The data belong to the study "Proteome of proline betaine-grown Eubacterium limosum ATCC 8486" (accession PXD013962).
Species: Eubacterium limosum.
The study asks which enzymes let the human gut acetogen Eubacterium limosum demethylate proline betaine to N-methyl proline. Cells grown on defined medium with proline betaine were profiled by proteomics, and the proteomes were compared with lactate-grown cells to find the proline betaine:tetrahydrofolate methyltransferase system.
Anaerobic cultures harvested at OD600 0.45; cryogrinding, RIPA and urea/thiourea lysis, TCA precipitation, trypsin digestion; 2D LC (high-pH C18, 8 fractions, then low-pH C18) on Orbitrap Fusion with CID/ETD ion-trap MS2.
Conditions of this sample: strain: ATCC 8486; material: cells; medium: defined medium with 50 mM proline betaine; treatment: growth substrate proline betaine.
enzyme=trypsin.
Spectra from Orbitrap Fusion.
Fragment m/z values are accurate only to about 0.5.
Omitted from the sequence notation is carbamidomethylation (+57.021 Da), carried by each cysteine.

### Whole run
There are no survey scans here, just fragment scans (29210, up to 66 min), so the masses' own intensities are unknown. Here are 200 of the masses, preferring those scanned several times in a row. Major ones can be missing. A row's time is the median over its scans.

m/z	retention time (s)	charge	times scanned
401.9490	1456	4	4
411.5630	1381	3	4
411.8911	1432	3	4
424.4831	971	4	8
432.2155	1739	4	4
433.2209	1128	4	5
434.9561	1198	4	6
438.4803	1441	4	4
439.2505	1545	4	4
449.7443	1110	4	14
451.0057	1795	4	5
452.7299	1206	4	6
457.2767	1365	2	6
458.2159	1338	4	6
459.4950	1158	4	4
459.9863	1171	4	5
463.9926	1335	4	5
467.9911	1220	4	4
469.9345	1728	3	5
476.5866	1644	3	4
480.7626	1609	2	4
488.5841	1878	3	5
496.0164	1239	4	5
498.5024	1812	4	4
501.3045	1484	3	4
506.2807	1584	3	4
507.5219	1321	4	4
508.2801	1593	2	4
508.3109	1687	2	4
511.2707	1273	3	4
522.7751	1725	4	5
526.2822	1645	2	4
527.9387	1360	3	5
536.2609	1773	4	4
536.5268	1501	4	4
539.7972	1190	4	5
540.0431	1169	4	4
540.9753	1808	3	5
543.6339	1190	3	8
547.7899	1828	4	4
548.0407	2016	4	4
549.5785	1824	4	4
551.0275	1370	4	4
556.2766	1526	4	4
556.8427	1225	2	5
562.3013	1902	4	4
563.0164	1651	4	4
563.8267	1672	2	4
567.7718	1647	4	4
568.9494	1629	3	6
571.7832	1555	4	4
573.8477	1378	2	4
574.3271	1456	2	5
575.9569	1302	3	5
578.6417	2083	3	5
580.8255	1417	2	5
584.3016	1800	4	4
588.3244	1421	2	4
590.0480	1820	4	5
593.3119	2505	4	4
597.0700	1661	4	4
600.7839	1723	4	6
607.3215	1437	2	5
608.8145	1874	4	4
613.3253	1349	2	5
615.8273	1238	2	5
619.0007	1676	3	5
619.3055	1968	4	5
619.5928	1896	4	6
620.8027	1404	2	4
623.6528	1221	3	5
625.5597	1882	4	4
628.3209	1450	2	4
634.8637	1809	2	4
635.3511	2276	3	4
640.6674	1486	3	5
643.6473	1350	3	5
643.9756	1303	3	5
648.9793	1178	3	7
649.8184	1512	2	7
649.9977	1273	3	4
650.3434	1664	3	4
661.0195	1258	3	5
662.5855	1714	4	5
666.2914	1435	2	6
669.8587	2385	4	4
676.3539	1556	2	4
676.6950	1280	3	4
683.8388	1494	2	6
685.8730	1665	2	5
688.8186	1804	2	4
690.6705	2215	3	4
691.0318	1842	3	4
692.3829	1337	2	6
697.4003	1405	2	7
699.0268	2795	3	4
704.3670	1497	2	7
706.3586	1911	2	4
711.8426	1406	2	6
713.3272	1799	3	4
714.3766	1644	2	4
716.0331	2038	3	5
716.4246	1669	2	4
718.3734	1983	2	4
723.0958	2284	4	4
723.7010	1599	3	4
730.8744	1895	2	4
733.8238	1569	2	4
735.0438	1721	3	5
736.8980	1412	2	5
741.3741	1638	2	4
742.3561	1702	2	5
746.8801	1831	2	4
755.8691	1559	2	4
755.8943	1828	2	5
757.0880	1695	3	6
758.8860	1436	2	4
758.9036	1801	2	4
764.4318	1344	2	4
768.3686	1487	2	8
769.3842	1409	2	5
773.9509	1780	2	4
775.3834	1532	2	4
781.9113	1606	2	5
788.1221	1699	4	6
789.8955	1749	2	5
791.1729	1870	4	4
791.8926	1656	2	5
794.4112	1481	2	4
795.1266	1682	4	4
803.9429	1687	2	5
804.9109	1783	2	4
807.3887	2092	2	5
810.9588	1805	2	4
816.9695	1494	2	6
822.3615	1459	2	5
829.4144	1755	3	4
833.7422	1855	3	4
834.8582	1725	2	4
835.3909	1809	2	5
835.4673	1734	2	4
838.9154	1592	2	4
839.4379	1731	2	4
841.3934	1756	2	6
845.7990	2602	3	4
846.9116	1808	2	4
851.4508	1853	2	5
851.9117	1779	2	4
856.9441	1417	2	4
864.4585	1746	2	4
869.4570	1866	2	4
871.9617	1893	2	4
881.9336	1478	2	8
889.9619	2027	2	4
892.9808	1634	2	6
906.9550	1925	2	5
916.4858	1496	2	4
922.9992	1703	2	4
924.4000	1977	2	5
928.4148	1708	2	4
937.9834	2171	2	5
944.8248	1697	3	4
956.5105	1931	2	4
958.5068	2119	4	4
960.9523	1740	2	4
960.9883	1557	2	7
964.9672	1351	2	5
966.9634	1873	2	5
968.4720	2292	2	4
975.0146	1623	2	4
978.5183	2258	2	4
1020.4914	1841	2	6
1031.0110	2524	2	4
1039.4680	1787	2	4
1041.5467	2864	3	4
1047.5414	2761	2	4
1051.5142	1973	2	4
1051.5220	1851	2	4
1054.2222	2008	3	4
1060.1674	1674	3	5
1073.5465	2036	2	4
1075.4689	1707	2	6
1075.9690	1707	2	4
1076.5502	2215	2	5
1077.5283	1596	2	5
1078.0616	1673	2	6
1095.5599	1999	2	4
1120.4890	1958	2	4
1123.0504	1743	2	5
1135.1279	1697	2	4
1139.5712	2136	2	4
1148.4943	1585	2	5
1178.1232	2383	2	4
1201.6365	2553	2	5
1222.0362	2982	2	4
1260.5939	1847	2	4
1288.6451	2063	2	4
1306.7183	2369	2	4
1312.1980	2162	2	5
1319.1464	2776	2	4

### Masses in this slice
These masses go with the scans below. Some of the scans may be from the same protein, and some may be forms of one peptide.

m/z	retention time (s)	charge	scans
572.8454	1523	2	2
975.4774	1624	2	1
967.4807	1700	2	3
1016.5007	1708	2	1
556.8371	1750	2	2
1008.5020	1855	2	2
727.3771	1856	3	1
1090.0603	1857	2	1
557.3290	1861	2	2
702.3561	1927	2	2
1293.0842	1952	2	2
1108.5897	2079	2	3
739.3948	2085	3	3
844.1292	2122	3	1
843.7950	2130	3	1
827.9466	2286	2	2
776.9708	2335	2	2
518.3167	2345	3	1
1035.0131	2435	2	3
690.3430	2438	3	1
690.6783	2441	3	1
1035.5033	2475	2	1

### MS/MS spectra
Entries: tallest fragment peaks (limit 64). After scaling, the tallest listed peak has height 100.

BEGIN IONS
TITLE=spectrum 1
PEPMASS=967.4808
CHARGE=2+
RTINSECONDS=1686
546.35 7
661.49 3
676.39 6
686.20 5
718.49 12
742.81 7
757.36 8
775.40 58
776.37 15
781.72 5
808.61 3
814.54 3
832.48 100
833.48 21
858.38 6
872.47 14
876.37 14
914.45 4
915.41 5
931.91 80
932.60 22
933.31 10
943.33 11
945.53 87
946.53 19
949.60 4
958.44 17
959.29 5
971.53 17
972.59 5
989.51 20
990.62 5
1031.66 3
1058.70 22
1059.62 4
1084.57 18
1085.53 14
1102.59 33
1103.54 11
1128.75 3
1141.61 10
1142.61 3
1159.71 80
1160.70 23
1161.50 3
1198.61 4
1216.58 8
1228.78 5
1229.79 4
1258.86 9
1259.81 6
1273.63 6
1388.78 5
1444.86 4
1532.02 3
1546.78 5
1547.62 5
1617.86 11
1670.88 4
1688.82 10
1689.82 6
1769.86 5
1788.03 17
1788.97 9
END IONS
ID: AMAESDAVTIIGGGDSAAAVK (near certain, 99%)
Fragment ions: {"y10": 832.48, "y11": 945.53, "y13": 1159.71, "y20^2": 931.91, "b8 or y9": 775.40, "b11": 1102.59, "y13 isotope": 1160.70, "y12": 1058.70, "y10 isotope": 833.48, "b10": 989.51, "y11 isotope": 946.53, "b11-H2O": 1084.57, "b10-H2O": 971.53, "precursor-H2O^2": 958.44, "b20": 1788.03, "b9": 876.37, "b11-H2O isotope": 1085.53, "y8": 718.49, "b18": 1617.86, "b11 isotope": 1103.54, "b12-H2O": 1141.61, "b19": 1688.82, "b20 isotope": 1788.97, "y14": 1258.86, "b13": 1216.58, "y6": 546.35, "y14 isotope": 1259.81, "b7": 676.39, "b19 isotope": 1689.82, "b14": 1273.63, "b9-H2O": 858.38, "b20-H2O": 1769.86, "b10 isotope": 990.62, "b17 isotope": 1547.62, "b15": 1388.78, "b10-H2O isotope": 972.59, "b17": 1546.78, "b19-H2O": 1670.88, "y16": 1444.86, "b13-H2O": 1198.61, "y12 isotope": 1059.62, "y7": 661.49, "y10-H2O": 814.54}

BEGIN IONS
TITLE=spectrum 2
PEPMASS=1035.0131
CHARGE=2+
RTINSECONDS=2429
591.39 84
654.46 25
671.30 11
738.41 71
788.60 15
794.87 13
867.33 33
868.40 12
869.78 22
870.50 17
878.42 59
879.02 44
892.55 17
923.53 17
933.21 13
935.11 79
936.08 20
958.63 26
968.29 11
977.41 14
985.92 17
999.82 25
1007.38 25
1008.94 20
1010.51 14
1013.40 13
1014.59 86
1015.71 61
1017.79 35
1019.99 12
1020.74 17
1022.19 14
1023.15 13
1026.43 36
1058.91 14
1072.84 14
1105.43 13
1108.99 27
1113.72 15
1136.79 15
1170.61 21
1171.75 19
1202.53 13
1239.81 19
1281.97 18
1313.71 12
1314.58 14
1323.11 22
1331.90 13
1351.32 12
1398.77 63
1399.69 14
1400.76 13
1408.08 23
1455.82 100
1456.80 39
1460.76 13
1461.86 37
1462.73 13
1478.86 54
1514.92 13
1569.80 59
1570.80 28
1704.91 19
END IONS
ID: TVIWNGPMGVFEFPEFAK (near certain, 99%)
Fragment ions: {"y13": 1455.82, "y8": 1014.59, "y5": 591.39, "y16^2": 935.11, "y6": 738.41, "y12": 1398.77, "y8 isotope": 1015.71, "y14": 1569.80, "y15^2": 878.42, "b13": 1478.86, "y13 isotope": 1456.80, "precursor-H2O^2": 1026.43, "y7": 867.33, "y14 isotope": 1570.80, "b6-NH3": 654.46, "y10": 1170.61, "y10 isotope": 1171.75, "b15": 1704.91, "y9": 1113.72, "y12 isotope": 1399.69, "b11": 1202.53, "b13-H2O": 1460.76, "y7 isotope": 868.40, "b12-H2O": 1313.71, "b6": 671.30}

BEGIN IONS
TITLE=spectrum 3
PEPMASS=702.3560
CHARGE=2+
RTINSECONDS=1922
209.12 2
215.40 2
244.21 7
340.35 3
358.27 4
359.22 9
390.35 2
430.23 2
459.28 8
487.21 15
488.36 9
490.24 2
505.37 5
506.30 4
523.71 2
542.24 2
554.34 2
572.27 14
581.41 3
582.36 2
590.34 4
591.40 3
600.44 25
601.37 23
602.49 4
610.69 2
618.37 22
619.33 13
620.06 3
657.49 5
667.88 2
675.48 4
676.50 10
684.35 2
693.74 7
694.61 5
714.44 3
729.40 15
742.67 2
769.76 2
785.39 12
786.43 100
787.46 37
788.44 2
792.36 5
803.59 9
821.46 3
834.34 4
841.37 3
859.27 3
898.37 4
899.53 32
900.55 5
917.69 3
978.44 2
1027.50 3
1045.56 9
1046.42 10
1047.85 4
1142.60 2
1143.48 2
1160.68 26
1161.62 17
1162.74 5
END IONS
ID: ELDFIGGALEDPK (near certain, 99%)
Fragment ions: {"y8": 786.43, "y8 isotope": 787.46, "y9": 899.53, "b11": 1160.68, "b5-H2O": 600.44, "y5": 601.37, "b5": 618.37, "y11": 1161.62, "y7": 729.40, "b4-H2O": 487.21, "b8-H2O": 785.39, "y10": 1046.42, "y3": 359.22, "b8": 803.59, "b10": 1045.56, "y2": 244.21, "y11 isotope": 1162.74, "b6-H2O": 657.49, "b4": 505.37, "y9 isotope": 900.55, "a5": 590.34, "b3": 358.27, "y5 isotope": 602.49, "b6": 675.48, "b7-H2O": 714.44, "b10-H2O": 1027.50, "y11^2": 581.41, "b11-H2O": 1142.60, "b11-H2O isotope": 1143.48}

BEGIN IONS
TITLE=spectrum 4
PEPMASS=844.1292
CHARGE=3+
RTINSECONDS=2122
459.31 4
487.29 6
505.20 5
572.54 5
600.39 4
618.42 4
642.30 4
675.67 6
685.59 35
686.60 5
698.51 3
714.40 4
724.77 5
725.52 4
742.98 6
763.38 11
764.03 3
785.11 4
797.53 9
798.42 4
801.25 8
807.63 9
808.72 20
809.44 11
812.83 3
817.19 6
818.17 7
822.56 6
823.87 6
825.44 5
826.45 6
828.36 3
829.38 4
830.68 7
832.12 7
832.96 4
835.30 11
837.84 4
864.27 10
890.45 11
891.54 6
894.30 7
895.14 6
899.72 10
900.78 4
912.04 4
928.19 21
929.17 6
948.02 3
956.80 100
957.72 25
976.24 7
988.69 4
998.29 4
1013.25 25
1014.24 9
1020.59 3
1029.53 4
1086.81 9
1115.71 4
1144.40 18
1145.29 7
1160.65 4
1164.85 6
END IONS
ID: ELDFIGGALEDPKRPFVAILGGSK isolated at M+1 (near certain, 99%)
Fragment ions: {"y19^2": 956.80, "y13^2": 685.59, "y20^2": 1013.25, "y18^2": 928.19, "y22^2": 1144.40, "y22^3": 763.38, "y17-H2O^2": 890.45, "y16^2": 864.27, "y17^2": 899.72, "y21^2": 1086.81, "y15^2": 807.63, "y14^2": 742.98, "b4": 505.20, "b11": 1160.65, "b5": 618.42, "y10": 988.69}

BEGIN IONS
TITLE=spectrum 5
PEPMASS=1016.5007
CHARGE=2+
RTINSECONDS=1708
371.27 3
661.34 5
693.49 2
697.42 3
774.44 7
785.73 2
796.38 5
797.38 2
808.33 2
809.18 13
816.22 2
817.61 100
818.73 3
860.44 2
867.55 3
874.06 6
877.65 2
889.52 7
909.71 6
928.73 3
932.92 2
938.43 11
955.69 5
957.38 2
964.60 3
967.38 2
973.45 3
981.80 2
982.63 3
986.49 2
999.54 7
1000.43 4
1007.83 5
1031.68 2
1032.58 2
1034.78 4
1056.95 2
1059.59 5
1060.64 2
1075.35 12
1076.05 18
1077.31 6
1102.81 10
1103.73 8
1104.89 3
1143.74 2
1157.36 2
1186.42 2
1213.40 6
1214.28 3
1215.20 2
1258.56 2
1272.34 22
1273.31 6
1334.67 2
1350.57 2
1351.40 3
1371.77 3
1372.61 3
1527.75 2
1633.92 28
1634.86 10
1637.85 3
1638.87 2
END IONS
ID: VDAIPSDQM[+15.9949]GLDIGVETQK (near certain, 99%)
Fragment ions: {"y15^2": 817.61, "y15": 1633.92, "y15 isotope": 1634.86, "y7": 774.44, "y8": 889.52, "y16^2": 874.06, "y10": 1059.59, "y6": 661.34, "b13": 1371.77, "b9": 973.45, "a4": 371.27, "b13 isotope": 1372.61, "b12": 1258.56, "b15": 1527.75, "y12": 1334.67, "y10 isotope": 1060.64}

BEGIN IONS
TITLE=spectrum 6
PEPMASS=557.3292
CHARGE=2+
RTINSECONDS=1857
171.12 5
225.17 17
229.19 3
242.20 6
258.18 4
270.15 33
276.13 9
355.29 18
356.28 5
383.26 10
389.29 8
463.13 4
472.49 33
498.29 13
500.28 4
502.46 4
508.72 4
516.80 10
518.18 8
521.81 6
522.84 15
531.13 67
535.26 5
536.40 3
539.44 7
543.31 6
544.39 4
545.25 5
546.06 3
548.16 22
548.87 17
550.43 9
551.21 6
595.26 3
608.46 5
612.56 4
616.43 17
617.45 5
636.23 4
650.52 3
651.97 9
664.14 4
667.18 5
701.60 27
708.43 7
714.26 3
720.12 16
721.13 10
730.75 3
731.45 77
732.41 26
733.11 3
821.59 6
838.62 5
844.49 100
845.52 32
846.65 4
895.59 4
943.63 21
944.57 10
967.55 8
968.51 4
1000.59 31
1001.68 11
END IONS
ID: IGVIN[+0.9840]NLLEK (very likely, 95%) / IGVINN[+0.9840]LLEK (long shot, 5%)
The site of the modification is ambiguous.
Fragment ions, assuming the first: {"y7": 844.49, "y6": 731.45, "y8^2": 472.49, "b3": 270.15, "y7 isotope": 845.52, "y9": 1000.59, "y6 isotope": 732.41, "precursor-H2O^2": 548.16, "y8": 943.63, "a4": 355.29, "y5": 616.43, "b5": 498.29, "y9 isotope": 1001.68, "b4": 383.26, "y8 isotope": 944.57, "y2": 276.13, "y3": 389.29, "b9": 967.55, "b7-NH3": 708.43, "a3": 242.20, "b8": 838.62, "y5 isotope": 617.45, "b2": 171.12, "y4": 502.46, "y2-H2O": 258.18, "b9 isotope": 968.51, "b6-NH3": 595.26}

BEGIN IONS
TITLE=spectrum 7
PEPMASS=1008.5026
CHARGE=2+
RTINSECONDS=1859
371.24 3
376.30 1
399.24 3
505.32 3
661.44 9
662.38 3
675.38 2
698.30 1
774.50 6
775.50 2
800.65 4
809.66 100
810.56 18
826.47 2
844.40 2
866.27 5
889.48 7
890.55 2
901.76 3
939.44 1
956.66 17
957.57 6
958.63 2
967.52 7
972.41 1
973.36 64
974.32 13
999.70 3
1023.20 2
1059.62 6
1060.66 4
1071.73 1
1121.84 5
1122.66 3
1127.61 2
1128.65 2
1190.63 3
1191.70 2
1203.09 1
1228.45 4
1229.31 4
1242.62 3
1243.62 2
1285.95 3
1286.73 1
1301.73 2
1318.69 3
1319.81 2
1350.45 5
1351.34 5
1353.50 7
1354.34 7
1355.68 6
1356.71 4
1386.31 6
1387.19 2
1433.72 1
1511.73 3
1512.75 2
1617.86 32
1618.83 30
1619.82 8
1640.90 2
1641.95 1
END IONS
Relative to scan 5, the neutral mass is about 16.00 Da lighter. Recurring here: scan 5's y6, y7, y8 and y10. Moved by the same mass: scan 5's b12 to 1242.62, b13 to 1355.68, b15 to 1511.73, y12 to 1318.69, y15 to 1617.86.
ID: VDAIPSDQMGLDIGVETQK (near certain, 99%)
Fragment ions: {"y15^2": 809.66, "y15": 1617.86, "y15 isotope": 1618.83, "y6": 661.44, "y8": 889.48, "b13": 1355.68, "y10": 1059.62, "y7": 774.50, "y10 isotope": 1060.66, "b13 isotope": 1356.71, "b12": 1242.62, "y6 isotope": 662.38, "y4": 505.32, "b4": 399.24, "a4": 371.24, "precursor-H2O^2": 999.70, "y12": 1318.69, "y11": 1190.63, "b15": 1511.73, "b11": 1127.61, "y8 isotope": 890.55, "b8": 826.47, "y7 isotope": 775.50, "y12 isotope": 1319.81, "b15 isotope": 1512.75, "b12 isotope": 1243.62, "b16": 1640.90, "y11 isotope": 1191.70, "b11 isotope": 1128.65, "b9-H2O": 939.44, "y3": 376.30, "b16 isotope": 1641.95}

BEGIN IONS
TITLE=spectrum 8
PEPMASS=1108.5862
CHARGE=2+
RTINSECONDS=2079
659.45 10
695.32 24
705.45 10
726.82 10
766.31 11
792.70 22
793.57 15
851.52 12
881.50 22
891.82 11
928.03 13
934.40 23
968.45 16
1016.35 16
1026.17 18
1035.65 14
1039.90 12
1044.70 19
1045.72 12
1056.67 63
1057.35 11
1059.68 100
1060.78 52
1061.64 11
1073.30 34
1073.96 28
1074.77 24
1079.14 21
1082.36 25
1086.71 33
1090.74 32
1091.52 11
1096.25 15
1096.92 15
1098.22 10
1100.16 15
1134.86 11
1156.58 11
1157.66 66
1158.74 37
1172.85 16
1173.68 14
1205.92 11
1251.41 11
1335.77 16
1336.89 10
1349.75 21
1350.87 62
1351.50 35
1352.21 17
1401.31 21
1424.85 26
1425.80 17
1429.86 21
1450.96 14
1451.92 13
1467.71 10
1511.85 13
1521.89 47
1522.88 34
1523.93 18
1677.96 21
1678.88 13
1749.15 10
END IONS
ID: AHASTAGVADYLPAVSGFLIQK (near certain, 99%)
Fragment ions: {"y10": 1059.68, "b12": 1157.66, "y10 isotope": 1060.78, "y14": 1521.89, "b12 isotope": 1158.74, "y21^2": 1073.30, "y14 isotope": 1522.88, "b15": 1424.85, "b8": 695.32, "b10": 881.50, "y16": 1677.96, "b15 isotope": 1425.80, "y12": 1335.77, "y11": 1172.85, "y13": 1450.96, "y11 isotope": 1173.68, "y16 isotope": 1678.88, "y13 isotope": 1451.92, "b16": 1511.85, "b9": 766.31, "y17": 1749.15, "y6": 705.45, "y12 isotope": 1336.89}

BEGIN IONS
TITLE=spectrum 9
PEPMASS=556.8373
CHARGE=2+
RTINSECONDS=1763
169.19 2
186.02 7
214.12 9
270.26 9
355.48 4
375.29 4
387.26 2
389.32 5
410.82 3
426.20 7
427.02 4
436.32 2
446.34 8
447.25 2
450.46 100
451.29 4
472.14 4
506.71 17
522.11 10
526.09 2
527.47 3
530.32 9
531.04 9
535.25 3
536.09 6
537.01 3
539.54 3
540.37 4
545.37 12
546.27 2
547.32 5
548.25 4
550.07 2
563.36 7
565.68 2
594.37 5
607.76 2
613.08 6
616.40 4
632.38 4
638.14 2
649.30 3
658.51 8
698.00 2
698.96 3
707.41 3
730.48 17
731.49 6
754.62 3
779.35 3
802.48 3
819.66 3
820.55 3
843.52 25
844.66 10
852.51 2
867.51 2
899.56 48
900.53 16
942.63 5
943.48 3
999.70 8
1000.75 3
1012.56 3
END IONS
Compared with scan 6, the neutral mass is about 0.98 Da lighter. Recurring here: that scan's b3, y3 and y5.
ID: IGVINNLLEK (very likely, 90%)
Fragment ions: {"y7": 843.52, "y6": 730.48, "y7 isotope": 844.66, "b3": 270.26, "y9": 999.70, "y6 isotope": 731.49, "y8": 942.63, "b6-NH3": 594.37, "y3": 389.32, "y5": 616.40, "b8-H2O": 819.66, "y9 isotope": 1000.75, "y8 isotope": 943.48, "b7-NH3": 707.41}

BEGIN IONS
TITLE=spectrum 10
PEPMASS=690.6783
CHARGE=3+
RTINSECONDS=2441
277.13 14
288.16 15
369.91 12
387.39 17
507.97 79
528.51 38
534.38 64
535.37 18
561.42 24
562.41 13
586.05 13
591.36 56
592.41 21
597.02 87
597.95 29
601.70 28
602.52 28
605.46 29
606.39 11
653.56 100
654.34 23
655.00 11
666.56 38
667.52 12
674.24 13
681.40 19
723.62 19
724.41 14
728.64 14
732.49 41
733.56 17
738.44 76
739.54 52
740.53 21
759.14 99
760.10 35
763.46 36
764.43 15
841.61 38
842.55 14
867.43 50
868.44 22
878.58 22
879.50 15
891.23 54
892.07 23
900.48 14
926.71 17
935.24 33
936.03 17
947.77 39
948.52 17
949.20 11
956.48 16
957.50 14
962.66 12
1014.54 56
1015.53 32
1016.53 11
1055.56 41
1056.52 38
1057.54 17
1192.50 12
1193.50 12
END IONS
ID: TVIWNGPMGVFEFPEFAK isolated at M+1 (very likely, 95%)
Fragment ions: {"y8^2": 507.97, "y6": 738.44, "y8": 1014.54, "y5": 591.36, "y7": 867.43, "b10": 1055.56, "b12^2": 666.56, "b10^2": 528.51, "y16^2": 935.24, "y8 isotope": 1015.53, "y15^2": 878.58, "y7 isotope": 868.44, "y5 isotope": 592.41, "b9": 956.48, "y13^2": 728.64, "y10^2": 586.05, "y6^2": 369.91}

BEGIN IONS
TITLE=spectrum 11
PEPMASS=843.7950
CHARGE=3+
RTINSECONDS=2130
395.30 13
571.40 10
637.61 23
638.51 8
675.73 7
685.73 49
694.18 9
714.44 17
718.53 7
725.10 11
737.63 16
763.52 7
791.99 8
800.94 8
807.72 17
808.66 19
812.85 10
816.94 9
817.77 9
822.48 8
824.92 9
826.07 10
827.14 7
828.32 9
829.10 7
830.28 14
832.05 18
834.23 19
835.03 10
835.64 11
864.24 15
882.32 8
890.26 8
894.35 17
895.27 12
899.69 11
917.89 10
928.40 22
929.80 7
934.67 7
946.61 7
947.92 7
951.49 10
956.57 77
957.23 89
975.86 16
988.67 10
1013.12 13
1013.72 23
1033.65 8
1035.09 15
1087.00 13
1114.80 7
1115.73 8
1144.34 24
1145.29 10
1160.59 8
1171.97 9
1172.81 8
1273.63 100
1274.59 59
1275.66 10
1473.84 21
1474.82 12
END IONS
ID: ELDFIGGALEDPKRPFVAILGGSK (very likely, 90%)
Fragment ions: {"y19^2": 956.57, "y13^2": 685.73, "y22^2": 1144.34, "y18^2": 928.40, "b7-H2O": 714.44, "y15^2": 807.72, "y16^2": 864.24, "b19^2": 1035.09, "y20^2": 1013.12, "y21^2": 1087.00, "y21^3": 725.10, "y17^2": 899.69, "y10": 988.67, "y23^3": 800.94, "b11": 1160.59, "y20^3": 675.73}

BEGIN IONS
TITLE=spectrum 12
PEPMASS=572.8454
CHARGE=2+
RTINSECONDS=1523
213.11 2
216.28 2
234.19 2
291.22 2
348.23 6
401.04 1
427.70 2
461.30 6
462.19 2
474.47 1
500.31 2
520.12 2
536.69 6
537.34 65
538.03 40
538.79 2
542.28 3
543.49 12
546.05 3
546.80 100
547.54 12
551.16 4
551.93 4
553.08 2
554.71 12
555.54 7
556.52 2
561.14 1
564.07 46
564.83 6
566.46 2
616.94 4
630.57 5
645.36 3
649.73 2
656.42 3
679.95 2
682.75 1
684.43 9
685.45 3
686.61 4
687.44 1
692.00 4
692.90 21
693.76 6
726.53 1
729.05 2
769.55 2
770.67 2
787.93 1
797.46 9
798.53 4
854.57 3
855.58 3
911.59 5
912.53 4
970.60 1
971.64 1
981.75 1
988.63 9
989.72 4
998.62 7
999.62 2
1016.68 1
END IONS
ID: RPFVAILGGSK (near certain, 99%)
Fragment ions: {"precursor-H2O^2": 564.07, "b7": 797.46, "y10": 988.63, "b6": 684.43, "b10": 998.62, "y4": 348.23, "y5": 461.30, "b9": 911.59, "y10 isotope": 989.72, "b7 isotope": 798.53, "b8": 854.57, "y7": 645.36, "b6 isotope": 685.45, "a6": 656.42, "b10 isotope": 999.62, "b4": 500.31, "a7": 769.55, "y2": 234.19, "y3": 291.22, "y5 isotope": 462.19}

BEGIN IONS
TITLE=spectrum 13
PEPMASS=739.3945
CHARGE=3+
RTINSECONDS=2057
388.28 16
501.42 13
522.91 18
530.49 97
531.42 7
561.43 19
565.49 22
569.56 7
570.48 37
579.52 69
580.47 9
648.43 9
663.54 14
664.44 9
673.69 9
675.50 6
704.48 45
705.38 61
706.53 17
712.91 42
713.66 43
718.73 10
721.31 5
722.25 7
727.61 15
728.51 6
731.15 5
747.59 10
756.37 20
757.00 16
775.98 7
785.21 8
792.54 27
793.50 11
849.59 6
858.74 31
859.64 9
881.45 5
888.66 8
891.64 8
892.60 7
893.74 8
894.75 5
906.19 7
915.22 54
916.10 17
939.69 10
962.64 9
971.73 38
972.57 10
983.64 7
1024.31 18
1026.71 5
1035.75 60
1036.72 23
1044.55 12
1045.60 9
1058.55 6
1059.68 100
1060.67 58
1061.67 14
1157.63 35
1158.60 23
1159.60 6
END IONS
The same neutral mass as scan 8, at another charge and at about the same time. The peaks in common include that scan's b10, b12, y6 and y10.
ID: AHASTAGVADYLPAVSGFLIQK (near certain, 99%)
Fragment ions: {"y10": 1059.68, "y10^2": 530.49, "b12^2": 579.52, "y6": 705.38, "b21^2": 1035.75, "y10 isotope": 1060.67, "b19^2": 915.22, "b15^2": 712.91, "b20^2": 971.73, "b12-H2O^2": 570.48, "b12": 1157.63, "b18^2": 858.74, "y7": 792.54, "b12 isotope": 1158.60, "b16^2": 756.37, "b11^2": 522.91, "y6 isotope": 706.53, "y3": 388.28, "b14^2": 663.54, "y4": 501.42, "b11": 1044.55, "y7 isotope": 793.50, "b16-H2O^2": 747.59, "y9": 962.64, "y5": 648.43, "b11 isotope": 1045.60, "y8": 891.64, "b17^2": 785.21, "b19-H2O^2": 906.19, "b17-H2O^2": 775.98, "b18-H2O^2": 849.59, "b10": 881.45}

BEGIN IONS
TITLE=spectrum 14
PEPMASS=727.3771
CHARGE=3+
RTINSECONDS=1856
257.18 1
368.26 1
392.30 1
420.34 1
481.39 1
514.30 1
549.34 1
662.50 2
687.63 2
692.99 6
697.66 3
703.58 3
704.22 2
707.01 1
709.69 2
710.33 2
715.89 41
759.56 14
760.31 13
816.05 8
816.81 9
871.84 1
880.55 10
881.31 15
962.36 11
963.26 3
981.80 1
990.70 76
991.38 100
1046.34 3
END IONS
ID: AQGYEIGSSLLEEDKIDLAK isolated at M+1 (very likely, 90%)
Fragment ions: {"y18^2": 990.70, "y14^2": 759.56, "y17^2": 962.36, "y16^2": 880.55, "y15^2": 816.05, "y19-NH3^2": 1046.34, "y19^3": 703.58}

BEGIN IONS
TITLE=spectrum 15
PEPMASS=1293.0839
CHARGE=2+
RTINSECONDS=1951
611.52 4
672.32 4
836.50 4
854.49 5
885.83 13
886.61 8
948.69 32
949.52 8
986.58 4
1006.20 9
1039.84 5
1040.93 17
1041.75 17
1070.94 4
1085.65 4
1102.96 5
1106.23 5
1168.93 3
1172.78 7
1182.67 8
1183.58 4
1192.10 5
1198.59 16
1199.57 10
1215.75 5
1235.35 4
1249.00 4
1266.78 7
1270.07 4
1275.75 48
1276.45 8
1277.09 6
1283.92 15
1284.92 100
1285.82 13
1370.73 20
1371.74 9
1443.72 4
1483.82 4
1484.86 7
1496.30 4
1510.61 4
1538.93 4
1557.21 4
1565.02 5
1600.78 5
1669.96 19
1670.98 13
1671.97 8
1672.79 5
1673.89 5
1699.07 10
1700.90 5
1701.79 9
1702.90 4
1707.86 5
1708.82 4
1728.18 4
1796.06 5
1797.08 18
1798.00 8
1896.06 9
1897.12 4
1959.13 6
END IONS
ID: QLGFEDGMSHISTGGGASLEFMEGK (very likely, 90%)
Fragment ions: {"y19^2": 948.69, "y14": 1370.73, "b11-NH3": 1198.59, "y13": 1283.92, "b11-NH3 isotope": 1199.57, "y19": 1896.06, "y14 isotope": 1371.74, "y20^2": 1006.20, "y12": 1182.67, "y23^2": 1172.78, "y13-NH3": 1266.78, "b11": 1215.75, "y17": 1707.86, "y17^2": 854.49, "y19 isotope": 1897.12, "y7-NH3": 836.50, "y17 isotope": 1708.82, "y5": 611.52, "y15": 1483.82, "y12 isotope": 1183.58, "b10-NH3": 1085.65, "b14-NH3": 1443.72, "b6-H2O": 672.32}

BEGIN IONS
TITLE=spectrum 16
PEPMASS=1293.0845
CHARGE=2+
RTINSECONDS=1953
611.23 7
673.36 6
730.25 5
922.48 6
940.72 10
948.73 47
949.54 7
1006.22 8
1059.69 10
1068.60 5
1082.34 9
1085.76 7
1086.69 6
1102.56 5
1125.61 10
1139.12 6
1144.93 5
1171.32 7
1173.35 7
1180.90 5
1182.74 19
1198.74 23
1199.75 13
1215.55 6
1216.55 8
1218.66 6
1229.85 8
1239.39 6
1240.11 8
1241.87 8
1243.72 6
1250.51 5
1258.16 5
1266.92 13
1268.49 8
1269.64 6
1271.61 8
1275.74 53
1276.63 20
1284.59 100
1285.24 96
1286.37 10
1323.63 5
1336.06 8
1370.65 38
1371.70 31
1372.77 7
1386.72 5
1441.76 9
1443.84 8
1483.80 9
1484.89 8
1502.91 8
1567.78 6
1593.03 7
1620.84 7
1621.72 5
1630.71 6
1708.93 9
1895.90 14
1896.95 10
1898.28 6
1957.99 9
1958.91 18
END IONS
Same precursor as scan 15 and at about the same time. Recurring here: scan 15's b11, y5, y12, y14, y15, y19, y19^2 and y20^2.
ID: QLGFEDGMSHISTGGGASLEFMEGK (very likely, 90%)
Fragment ions: {"y19^2": 948.73, "y14": 1370.65, "y14 isotope": 1371.70, "b11-NH3": 1198.74, "y12": 1182.74, "y19": 1895.90, "b11-NH3 isotope": 1199.75, "y11": 1125.61, "y19 isotope": 1896.95, "y15": 1483.80, "b20-NH3": 1957.99, "b14-NH3": 1443.84, "y20^2": 1006.22, "y15 isotope": 1484.89, "y5": 611.23, "y16": 1620.84, "b6-NH3": 673.36, "b11": 1215.55, "y8-H2O": 922.48, "b7-NH3": 730.25, "y10": 1068.60, "y16 isotope": 1621.72, "b10": 1102.56, "b13-NH3": 1386.72}

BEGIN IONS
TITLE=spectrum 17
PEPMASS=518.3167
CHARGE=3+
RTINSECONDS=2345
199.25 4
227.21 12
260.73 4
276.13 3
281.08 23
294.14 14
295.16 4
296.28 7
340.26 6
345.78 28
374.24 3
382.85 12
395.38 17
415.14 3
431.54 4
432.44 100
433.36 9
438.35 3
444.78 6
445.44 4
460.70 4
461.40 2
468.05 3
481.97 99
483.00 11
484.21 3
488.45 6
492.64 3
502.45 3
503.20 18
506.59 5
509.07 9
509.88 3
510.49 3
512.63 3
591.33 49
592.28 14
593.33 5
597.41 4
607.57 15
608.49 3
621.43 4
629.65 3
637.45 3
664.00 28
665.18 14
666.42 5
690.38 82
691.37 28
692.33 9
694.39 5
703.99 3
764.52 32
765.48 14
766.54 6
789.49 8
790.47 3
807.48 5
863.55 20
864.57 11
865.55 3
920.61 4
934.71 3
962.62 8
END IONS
ID: LLLPIDVVVAPEFK (near certain, 99%)
Fragment ions: {"b8^2": 432.44, "b9^2": 481.97, "y6": 690.38, "y5": 591.33, "b7": 764.52, "y6^2": 345.78, "y12^2": 664.00, "y6 isotope": 691.37, "b8": 863.55, "y4-NH3": 503.20, "y7^2": 395.38, "y11^2": 607.57, "y5 isotope": 592.28, "b7 isotope": 765.48, "y2": 294.14, "b7^2": 382.85, "b2": 227.21, "b8 isotope": 864.57, "y7": 789.49, "b9": 962.62, "b3": 340.26, "y8^2": 444.78, "a2": 199.25, "y7 isotope": 790.47, "y2-H2O": 276.13, "b13^2": 703.99, "a6": 637.45}

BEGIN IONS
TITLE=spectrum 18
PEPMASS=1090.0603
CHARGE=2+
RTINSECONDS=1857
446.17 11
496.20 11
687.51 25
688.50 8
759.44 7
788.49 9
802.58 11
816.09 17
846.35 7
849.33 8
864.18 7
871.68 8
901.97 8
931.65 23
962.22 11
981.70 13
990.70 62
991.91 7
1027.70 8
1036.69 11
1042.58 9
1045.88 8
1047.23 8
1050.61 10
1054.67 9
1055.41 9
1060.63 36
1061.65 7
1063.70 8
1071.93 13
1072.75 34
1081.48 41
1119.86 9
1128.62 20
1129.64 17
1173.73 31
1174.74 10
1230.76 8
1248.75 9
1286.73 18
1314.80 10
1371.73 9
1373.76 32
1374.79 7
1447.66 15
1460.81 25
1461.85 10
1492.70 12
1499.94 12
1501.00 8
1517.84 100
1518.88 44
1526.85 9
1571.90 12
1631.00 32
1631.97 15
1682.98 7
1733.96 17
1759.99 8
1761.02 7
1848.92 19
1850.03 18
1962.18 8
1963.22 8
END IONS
ID: AQGYEIGSSLLEEDKIDLAK (near certain, 99%)
Fragment ions: {"y14": 1517.84, "y18^2": 990.70, "y14 isotope": 1518.88, "precursor-H2O^2": 1081.48, "y9": 1060.63, "y15": 1631.00, "y12": 1373.76, "y10": 1173.73, "y13": 1460.81, "y6": 687.51, "y8": 931.65, "b17": 1848.92, "b17 isotope": 1850.03, "y11": 1286.73, "b16": 1733.96, "y15^2": 816.09, "y15 isotope": 1631.97, "b18^2 or y18-H2O^2": 981.70, "b14": 1492.70, "y7": 802.58, "y17^2": 962.22, "y4": 446.17, "y13 isotope": 1461.85, "y10 isotope": 1174.74, "y9-H2O": 1042.58, "b12": 1248.75, "y19^2": 1054.67, "b8-H2O": 788.49, "y16": 1759.99, "y6 isotope": 688.50, "y16-H2O^2": 871.68, "b12-H2O": 1230.76, "y16 isotope": 1761.02, "y14^2": 759.44, "y9 isotope": 1061.65, "y12 isotope": 1374.79}

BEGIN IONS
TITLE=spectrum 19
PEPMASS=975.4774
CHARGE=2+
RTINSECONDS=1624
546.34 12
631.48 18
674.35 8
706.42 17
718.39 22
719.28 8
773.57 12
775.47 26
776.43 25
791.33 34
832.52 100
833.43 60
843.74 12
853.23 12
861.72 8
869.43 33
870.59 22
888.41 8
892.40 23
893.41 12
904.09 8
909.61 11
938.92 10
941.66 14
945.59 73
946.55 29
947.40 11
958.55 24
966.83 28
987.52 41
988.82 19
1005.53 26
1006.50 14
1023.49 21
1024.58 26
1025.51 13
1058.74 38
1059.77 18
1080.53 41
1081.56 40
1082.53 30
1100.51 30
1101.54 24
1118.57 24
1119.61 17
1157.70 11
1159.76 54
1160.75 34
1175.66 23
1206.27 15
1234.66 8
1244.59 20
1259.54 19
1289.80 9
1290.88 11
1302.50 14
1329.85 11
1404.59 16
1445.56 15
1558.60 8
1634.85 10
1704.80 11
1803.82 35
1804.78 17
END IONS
Against scan 1, the neutral mass is about 15.99 Da heavier. The peaks in common include that scan's y6, y8, y10, y11, y12 and y13. Shifted by that mass: that scan's b9 to 892.40, b10 to 1005.53, b11 to 1118.57, b14 to 1289.80, b15 to 1404.59.
ID: AM[+15.9949]AESDAVTIIGGGDSAAAVK (near certain, 99%)
Fragment ions: {"y10": 832.52, "y11": 945.59, "y10 isotope": 833.43, "y13": 1159.76, "b10-H2O": 987.52, "y12": 1058.74, "b20": 1803.82, "b8": 791.33, "y13 isotope": 1160.75, "b11-H2O": 1100.51, "y11 isotope": 946.55, "precursor-H2O^2": 966.83, "y9": 775.47, "b10": 1005.53, "b11-H2O isotope": 1101.54, "b11": 1118.57, "b9": 892.40, "b12": 1175.66, "y8": 718.39, "y12 isotope": 1059.77, "b11 isotope": 1119.61, "b20 isotope": 1804.78, "b15": 1404.59, "b10 isotope": 1006.50, "y6": 546.34, "b9 isotope": 893.41, "b12-H2O": 1157.70, "b19": 1704.80, "y15": 1329.85, "b14": 1289.80, "b7-H2O": 674.35, "y8 isotope": 719.28}

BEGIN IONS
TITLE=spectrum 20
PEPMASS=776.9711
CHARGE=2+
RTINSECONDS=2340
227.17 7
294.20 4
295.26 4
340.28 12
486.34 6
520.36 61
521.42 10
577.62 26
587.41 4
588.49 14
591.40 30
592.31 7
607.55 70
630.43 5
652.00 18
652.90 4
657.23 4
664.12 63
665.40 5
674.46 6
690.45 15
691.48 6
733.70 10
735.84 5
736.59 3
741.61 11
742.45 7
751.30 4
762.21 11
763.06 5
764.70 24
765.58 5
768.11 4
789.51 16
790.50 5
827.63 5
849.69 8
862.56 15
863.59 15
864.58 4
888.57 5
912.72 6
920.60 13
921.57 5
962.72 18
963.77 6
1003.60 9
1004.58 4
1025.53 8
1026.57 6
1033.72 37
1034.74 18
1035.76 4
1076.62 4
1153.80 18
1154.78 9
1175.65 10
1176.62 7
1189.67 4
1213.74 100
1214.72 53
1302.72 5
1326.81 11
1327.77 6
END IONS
Same neutral mass as scan 17, at another charge and at about the same time. Recurring here: scan 17's b8, b9, y2, y5, y6, y7, y11^2 and y12^2.
ID: LLLPIDVVVAPEFK (near certain, 99%)
Fragment ions: {"y11": 1213.74, "y11^2": 607.55, "y12^2": 664.12, "y4": 520.36, "y11 isotope": 1214.72, "b10": 1033.72, "y5": 591.40, "b9": 962.72, "b10 isotope": 1034.74, "y7": 789.51, "b8": 863.59, "y6": 690.45, "b3": 340.28, "y12": 1326.81, "y4 isotope": 521.42, "y9": 1003.60, "b2": 227.17, "y5 isotope": 592.31, "b9 isotope": 963.77, "y12 isotope": 1327.77, "y6 isotope": 691.48, "y7 isotope": 790.50, "y8": 888.57, "b6": 665.40, "b8 isotope": 864.58, "precursor-H2O^2": 768.11, "y9 isotope": 1004.58, "y2": 294.20, "a7": 736.59}

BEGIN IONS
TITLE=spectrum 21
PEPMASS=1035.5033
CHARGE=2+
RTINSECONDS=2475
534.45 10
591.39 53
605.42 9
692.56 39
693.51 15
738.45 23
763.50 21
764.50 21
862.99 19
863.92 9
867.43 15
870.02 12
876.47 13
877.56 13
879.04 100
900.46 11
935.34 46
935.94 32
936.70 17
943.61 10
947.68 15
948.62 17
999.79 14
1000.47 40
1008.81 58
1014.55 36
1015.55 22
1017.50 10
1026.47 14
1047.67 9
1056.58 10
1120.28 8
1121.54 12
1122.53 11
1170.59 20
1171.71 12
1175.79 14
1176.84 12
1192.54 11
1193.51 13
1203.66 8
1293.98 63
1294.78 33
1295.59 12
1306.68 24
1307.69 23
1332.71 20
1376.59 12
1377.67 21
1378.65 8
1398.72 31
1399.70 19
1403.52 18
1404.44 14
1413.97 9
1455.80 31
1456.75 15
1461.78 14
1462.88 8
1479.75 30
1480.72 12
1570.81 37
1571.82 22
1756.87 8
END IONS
Against scan 2, the neutral mass is about 0.98 Da heavier. Shared peaks include scan 2's y5, y6, y7, y8, y10, y12, y13 and y16^2.
ID: TVIWN[+0.9840]GPMGVFEFPEFAK (very likely, 90%)
Fragment ions: {"y15^2": 879.04, "y5": 591.39, "y16^2": 935.34, "y14": 1570.81, "y8": 1014.55, "y12": 1398.72, "y13": 1455.80, "b13": 1479.75, "y6": 738.45, "y8 isotope": 1015.55, "y14 isotope": 1571.82, "b12": 1332.71, "y10": 1170.59, "y12 isotope": 1399.70, "y13 isotope": 1456.75, "y7": 867.43, "b13-H2O": 1461.78, "precursor-H2O^2": 1026.47, "b13 isotope": 1480.72, "y10 isotope": 1171.71, "b8": 900.46, "b10": 1056.58, "y15": 1756.87, "b11": 1203.66, "b13-H2O isotope": 1462.88}

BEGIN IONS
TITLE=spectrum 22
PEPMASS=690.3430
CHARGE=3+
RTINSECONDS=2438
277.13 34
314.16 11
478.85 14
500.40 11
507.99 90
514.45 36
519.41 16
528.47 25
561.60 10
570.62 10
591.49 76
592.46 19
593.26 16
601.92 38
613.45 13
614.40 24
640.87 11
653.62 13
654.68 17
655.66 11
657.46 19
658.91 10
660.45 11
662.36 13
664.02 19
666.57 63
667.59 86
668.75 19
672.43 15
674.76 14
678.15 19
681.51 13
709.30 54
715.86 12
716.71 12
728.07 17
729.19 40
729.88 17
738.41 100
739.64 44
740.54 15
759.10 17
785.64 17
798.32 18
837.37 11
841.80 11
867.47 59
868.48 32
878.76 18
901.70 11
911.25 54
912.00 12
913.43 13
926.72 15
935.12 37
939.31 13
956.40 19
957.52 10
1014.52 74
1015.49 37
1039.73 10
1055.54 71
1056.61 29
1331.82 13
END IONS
The same neutral mass as scan 2, in a different charge state and at about the same time. Shared peaks include that scan's y5, y6, y7, y8, y15^2 and y16^2.
ID: TVIWNGPMGVFEFPEFAK (near certain, 99%)
Fragment ions: {"y6": 738.41, "y8^2": 507.99, "y5": 591.49, "y8": 1014.52, "b10": 1055.54, "b12^2": 666.57, "y7": 867.47, "b11^2": 601.92, "y16^2": 935.12, "y8 isotope": 1015.49, "y7 isotope": 868.48, "b10 isotope": 1056.61, "b10^2": 528.47, "b5": 614.40, "b9": 956.40, "y5 isotope": 592.46, "b12-H2O^2": 657.46, "y15^2": 878.76, "y14^2": 785.64, "b10-H2O^2": 519.41, "b9^2": 478.85, "b3": 314.16, "b4": 500.40, "b9 isotope": 957.52}

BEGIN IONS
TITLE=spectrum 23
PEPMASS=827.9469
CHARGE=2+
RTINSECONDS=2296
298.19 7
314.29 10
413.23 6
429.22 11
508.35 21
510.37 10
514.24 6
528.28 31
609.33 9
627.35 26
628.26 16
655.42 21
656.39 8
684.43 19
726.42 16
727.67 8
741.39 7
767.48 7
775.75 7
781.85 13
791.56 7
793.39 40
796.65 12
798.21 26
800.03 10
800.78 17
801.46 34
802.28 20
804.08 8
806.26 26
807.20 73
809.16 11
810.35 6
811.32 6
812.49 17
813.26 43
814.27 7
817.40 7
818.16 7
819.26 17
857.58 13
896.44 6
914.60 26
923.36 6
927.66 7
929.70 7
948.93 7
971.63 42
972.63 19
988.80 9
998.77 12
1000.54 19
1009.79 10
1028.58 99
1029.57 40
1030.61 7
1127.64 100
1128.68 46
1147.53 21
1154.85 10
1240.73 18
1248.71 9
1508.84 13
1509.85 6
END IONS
ID: VDSLIVGGGMAFTFLK (near certain, 99%)
Fragment ions: {"y11": 1127.64, "y10": 1028.58, "y11 isotope": 1128.68, "y9": 971.63, "y10 isotope": 1029.57, "b5": 528.28, "b6": 627.35, "y8": 914.60, "y4": 508.35, "b12": 1147.53, "y5": 655.42, "b11": 1000.54, "y9 isotope": 972.63, "b7": 684.43, "y12": 1240.73, "precursor-H2O^2": 819.26, "y6": 726.42, "y7": 857.58, "b15": 1508.84, "b5-H2O": 510.37, "b6-H2O": 609.33, "b13": 1248.71, "b10": 929.70, "b8": 741.39, "b15 isotope": 1509.85, "y8-H2O": 896.44}

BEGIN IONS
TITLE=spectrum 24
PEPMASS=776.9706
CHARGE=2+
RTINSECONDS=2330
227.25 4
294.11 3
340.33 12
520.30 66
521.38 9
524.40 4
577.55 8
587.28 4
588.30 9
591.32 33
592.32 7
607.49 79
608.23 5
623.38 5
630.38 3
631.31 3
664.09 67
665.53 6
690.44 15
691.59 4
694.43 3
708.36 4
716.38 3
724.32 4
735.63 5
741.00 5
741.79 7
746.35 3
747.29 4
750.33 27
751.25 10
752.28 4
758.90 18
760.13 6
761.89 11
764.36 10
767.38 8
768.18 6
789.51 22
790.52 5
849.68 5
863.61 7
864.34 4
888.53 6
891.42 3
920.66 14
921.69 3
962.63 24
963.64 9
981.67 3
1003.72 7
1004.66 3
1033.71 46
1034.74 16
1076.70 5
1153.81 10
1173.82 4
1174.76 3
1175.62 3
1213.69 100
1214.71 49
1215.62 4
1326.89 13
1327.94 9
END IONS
The same precursor as scan 20 and at about the same time. Shared peaks include that scan's y6, y7, y8, y9, y11, y11^2, y12 and y12^2.
ID: LLLPIDVVVAPEFK (near certain, 99%)
Fragment ions: {"y11": 1213.69, "y11^2": 607.49, "y12^2": 664.09, "y4": 520.30, "y11 isotope": 1214.71, "b10": 1033.71, "y5": 591.32, "b9": 962.63, "y7": 789.51, "b10 isotope": 1034.74, "y6": 690.44, "y12": 1326.89, "b3": 340.33, "b9 isotope": 963.64, "y4 isotope": 521.38, "y12 isotope": 1327.94, "y9": 1003.72, "b8": 863.61, "y5 isotope": 592.32, "b6": 665.53, "y8": 888.53, "y7 isotope": 790.52, "y6 isotope": 691.59, "b2": 227.25, "y9 isotope": 1004.66, "y2": 294.11}

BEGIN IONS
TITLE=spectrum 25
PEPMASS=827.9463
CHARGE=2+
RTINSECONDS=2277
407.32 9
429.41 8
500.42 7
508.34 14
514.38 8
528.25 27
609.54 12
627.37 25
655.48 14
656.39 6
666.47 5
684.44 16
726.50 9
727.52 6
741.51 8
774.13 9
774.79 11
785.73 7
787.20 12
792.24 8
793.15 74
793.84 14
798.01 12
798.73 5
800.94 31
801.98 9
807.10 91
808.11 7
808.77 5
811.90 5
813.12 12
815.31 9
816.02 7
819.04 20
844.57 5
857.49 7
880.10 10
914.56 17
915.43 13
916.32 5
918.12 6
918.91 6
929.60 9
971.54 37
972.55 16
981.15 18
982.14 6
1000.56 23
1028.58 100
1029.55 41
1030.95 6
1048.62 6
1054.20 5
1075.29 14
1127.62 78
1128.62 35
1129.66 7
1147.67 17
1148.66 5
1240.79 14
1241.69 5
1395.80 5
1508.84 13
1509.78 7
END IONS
Same precursor as scan 23 and at about the same time. The peaks in common include that scan's y5, y6, y7, y8, y9, y10, y11 and y12.
ID: VDSLIVGGGMAFTFLK (near certain, 99%)
Fragment ions: {"y10": 1028.58, "y11": 1127.62, "y10 isotope": 1029.55, "y9": 971.54, "y11 isotope": 1128.62, "b5": 528.25, "b6": 627.37, "b11": 1000.56, "precursor-H2O^2": 819.04, "b12": 1147.67, "y8": 914.56, "y9 isotope": 972.55, "b7": 684.44, "y4": 508.34, "y12": 1240.79, "y5": 655.48, "b15": 1508.84, "b6-H2O": 609.54, "y6": 726.50, "b10": 929.60, "y3": 407.32, "b8": 741.51, "b15 isotope": 1509.78, "y7": 857.49, "a5": 500.42, "y6 isotope": 727.52, "b7-H2O": 666.47, "b12 isotope": 1148.66, "b14": 1395.80, "y12 isotope": 1241.69}

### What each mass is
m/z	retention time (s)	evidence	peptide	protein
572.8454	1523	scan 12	RPFVAILGGSK	pgk
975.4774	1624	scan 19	AM[+15.9949]AESDAVTIIGGGDSAAAVK	pgk
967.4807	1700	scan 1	AMAESDAVTIIGGGDSAAAVK	pgk
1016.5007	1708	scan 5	VDAIPSDQM[+15.9949]GLDIGVETQK	pgk
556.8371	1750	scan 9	IGVINNLLEK	pgk
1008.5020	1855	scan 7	VDAIPSDQMGLDIGVETQK	pgk
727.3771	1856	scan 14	AQGYEIGSSLLEEDKIDLAK isolated at M+1	pgk
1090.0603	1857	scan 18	AQGYEIGSSLLEEDKIDLAK	pgk
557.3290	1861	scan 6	IGVIN[+0.9840]NLLEK (site uncertain)	pgk
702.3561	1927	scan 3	ELDFIGGALEDPK	pgk
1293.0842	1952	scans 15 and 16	QLGFEDGMSHISTGGGASLEFMEGK	pgk
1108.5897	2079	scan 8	AHASTAGVADYLPAVSGFLIQK	pgk
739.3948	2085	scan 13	AHASTAGVADYLPAVSGFLIQK	pgk
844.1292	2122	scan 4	ELDFIGGALEDPKRPFVAILGGSK isolated at M+1	pgk
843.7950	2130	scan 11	ELDFIGGALEDPKRPFVAILGGSK	pgk
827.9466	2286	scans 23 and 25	VDSLIVGGGMAFTFLK	pgk
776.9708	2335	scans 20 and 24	LLLPIDVVVAPEFK	pgk
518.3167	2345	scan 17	LLLPIDVVVAPEFK	pgk
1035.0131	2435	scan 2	TVIWNGPMGVFEFPEFAK	pgk
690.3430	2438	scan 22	TVIWNGPMGVFEFPEFAK	pgk
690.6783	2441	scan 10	TVIWNGPMGVFEFPEFAK isolated at M+1	pgk
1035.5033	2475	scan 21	TVIWN[+0.9840]GPMGVFEFPEFAK	pgk

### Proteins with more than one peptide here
- Scans 1, 2, 3, 4, 5, 6, 7, 8, 9, 10, 11, 12, 13, 14, 15, 16, 17, 18, 19, 20, 21, 22, 23, 24 and 25: 12 peptides of Phosphoglycerate kinase (pgk, A0AAC9QQX7). These scans cover residues 154-199, 204-249, 262-275, 285-303, 314-331 and 339-384 of its 395 residues.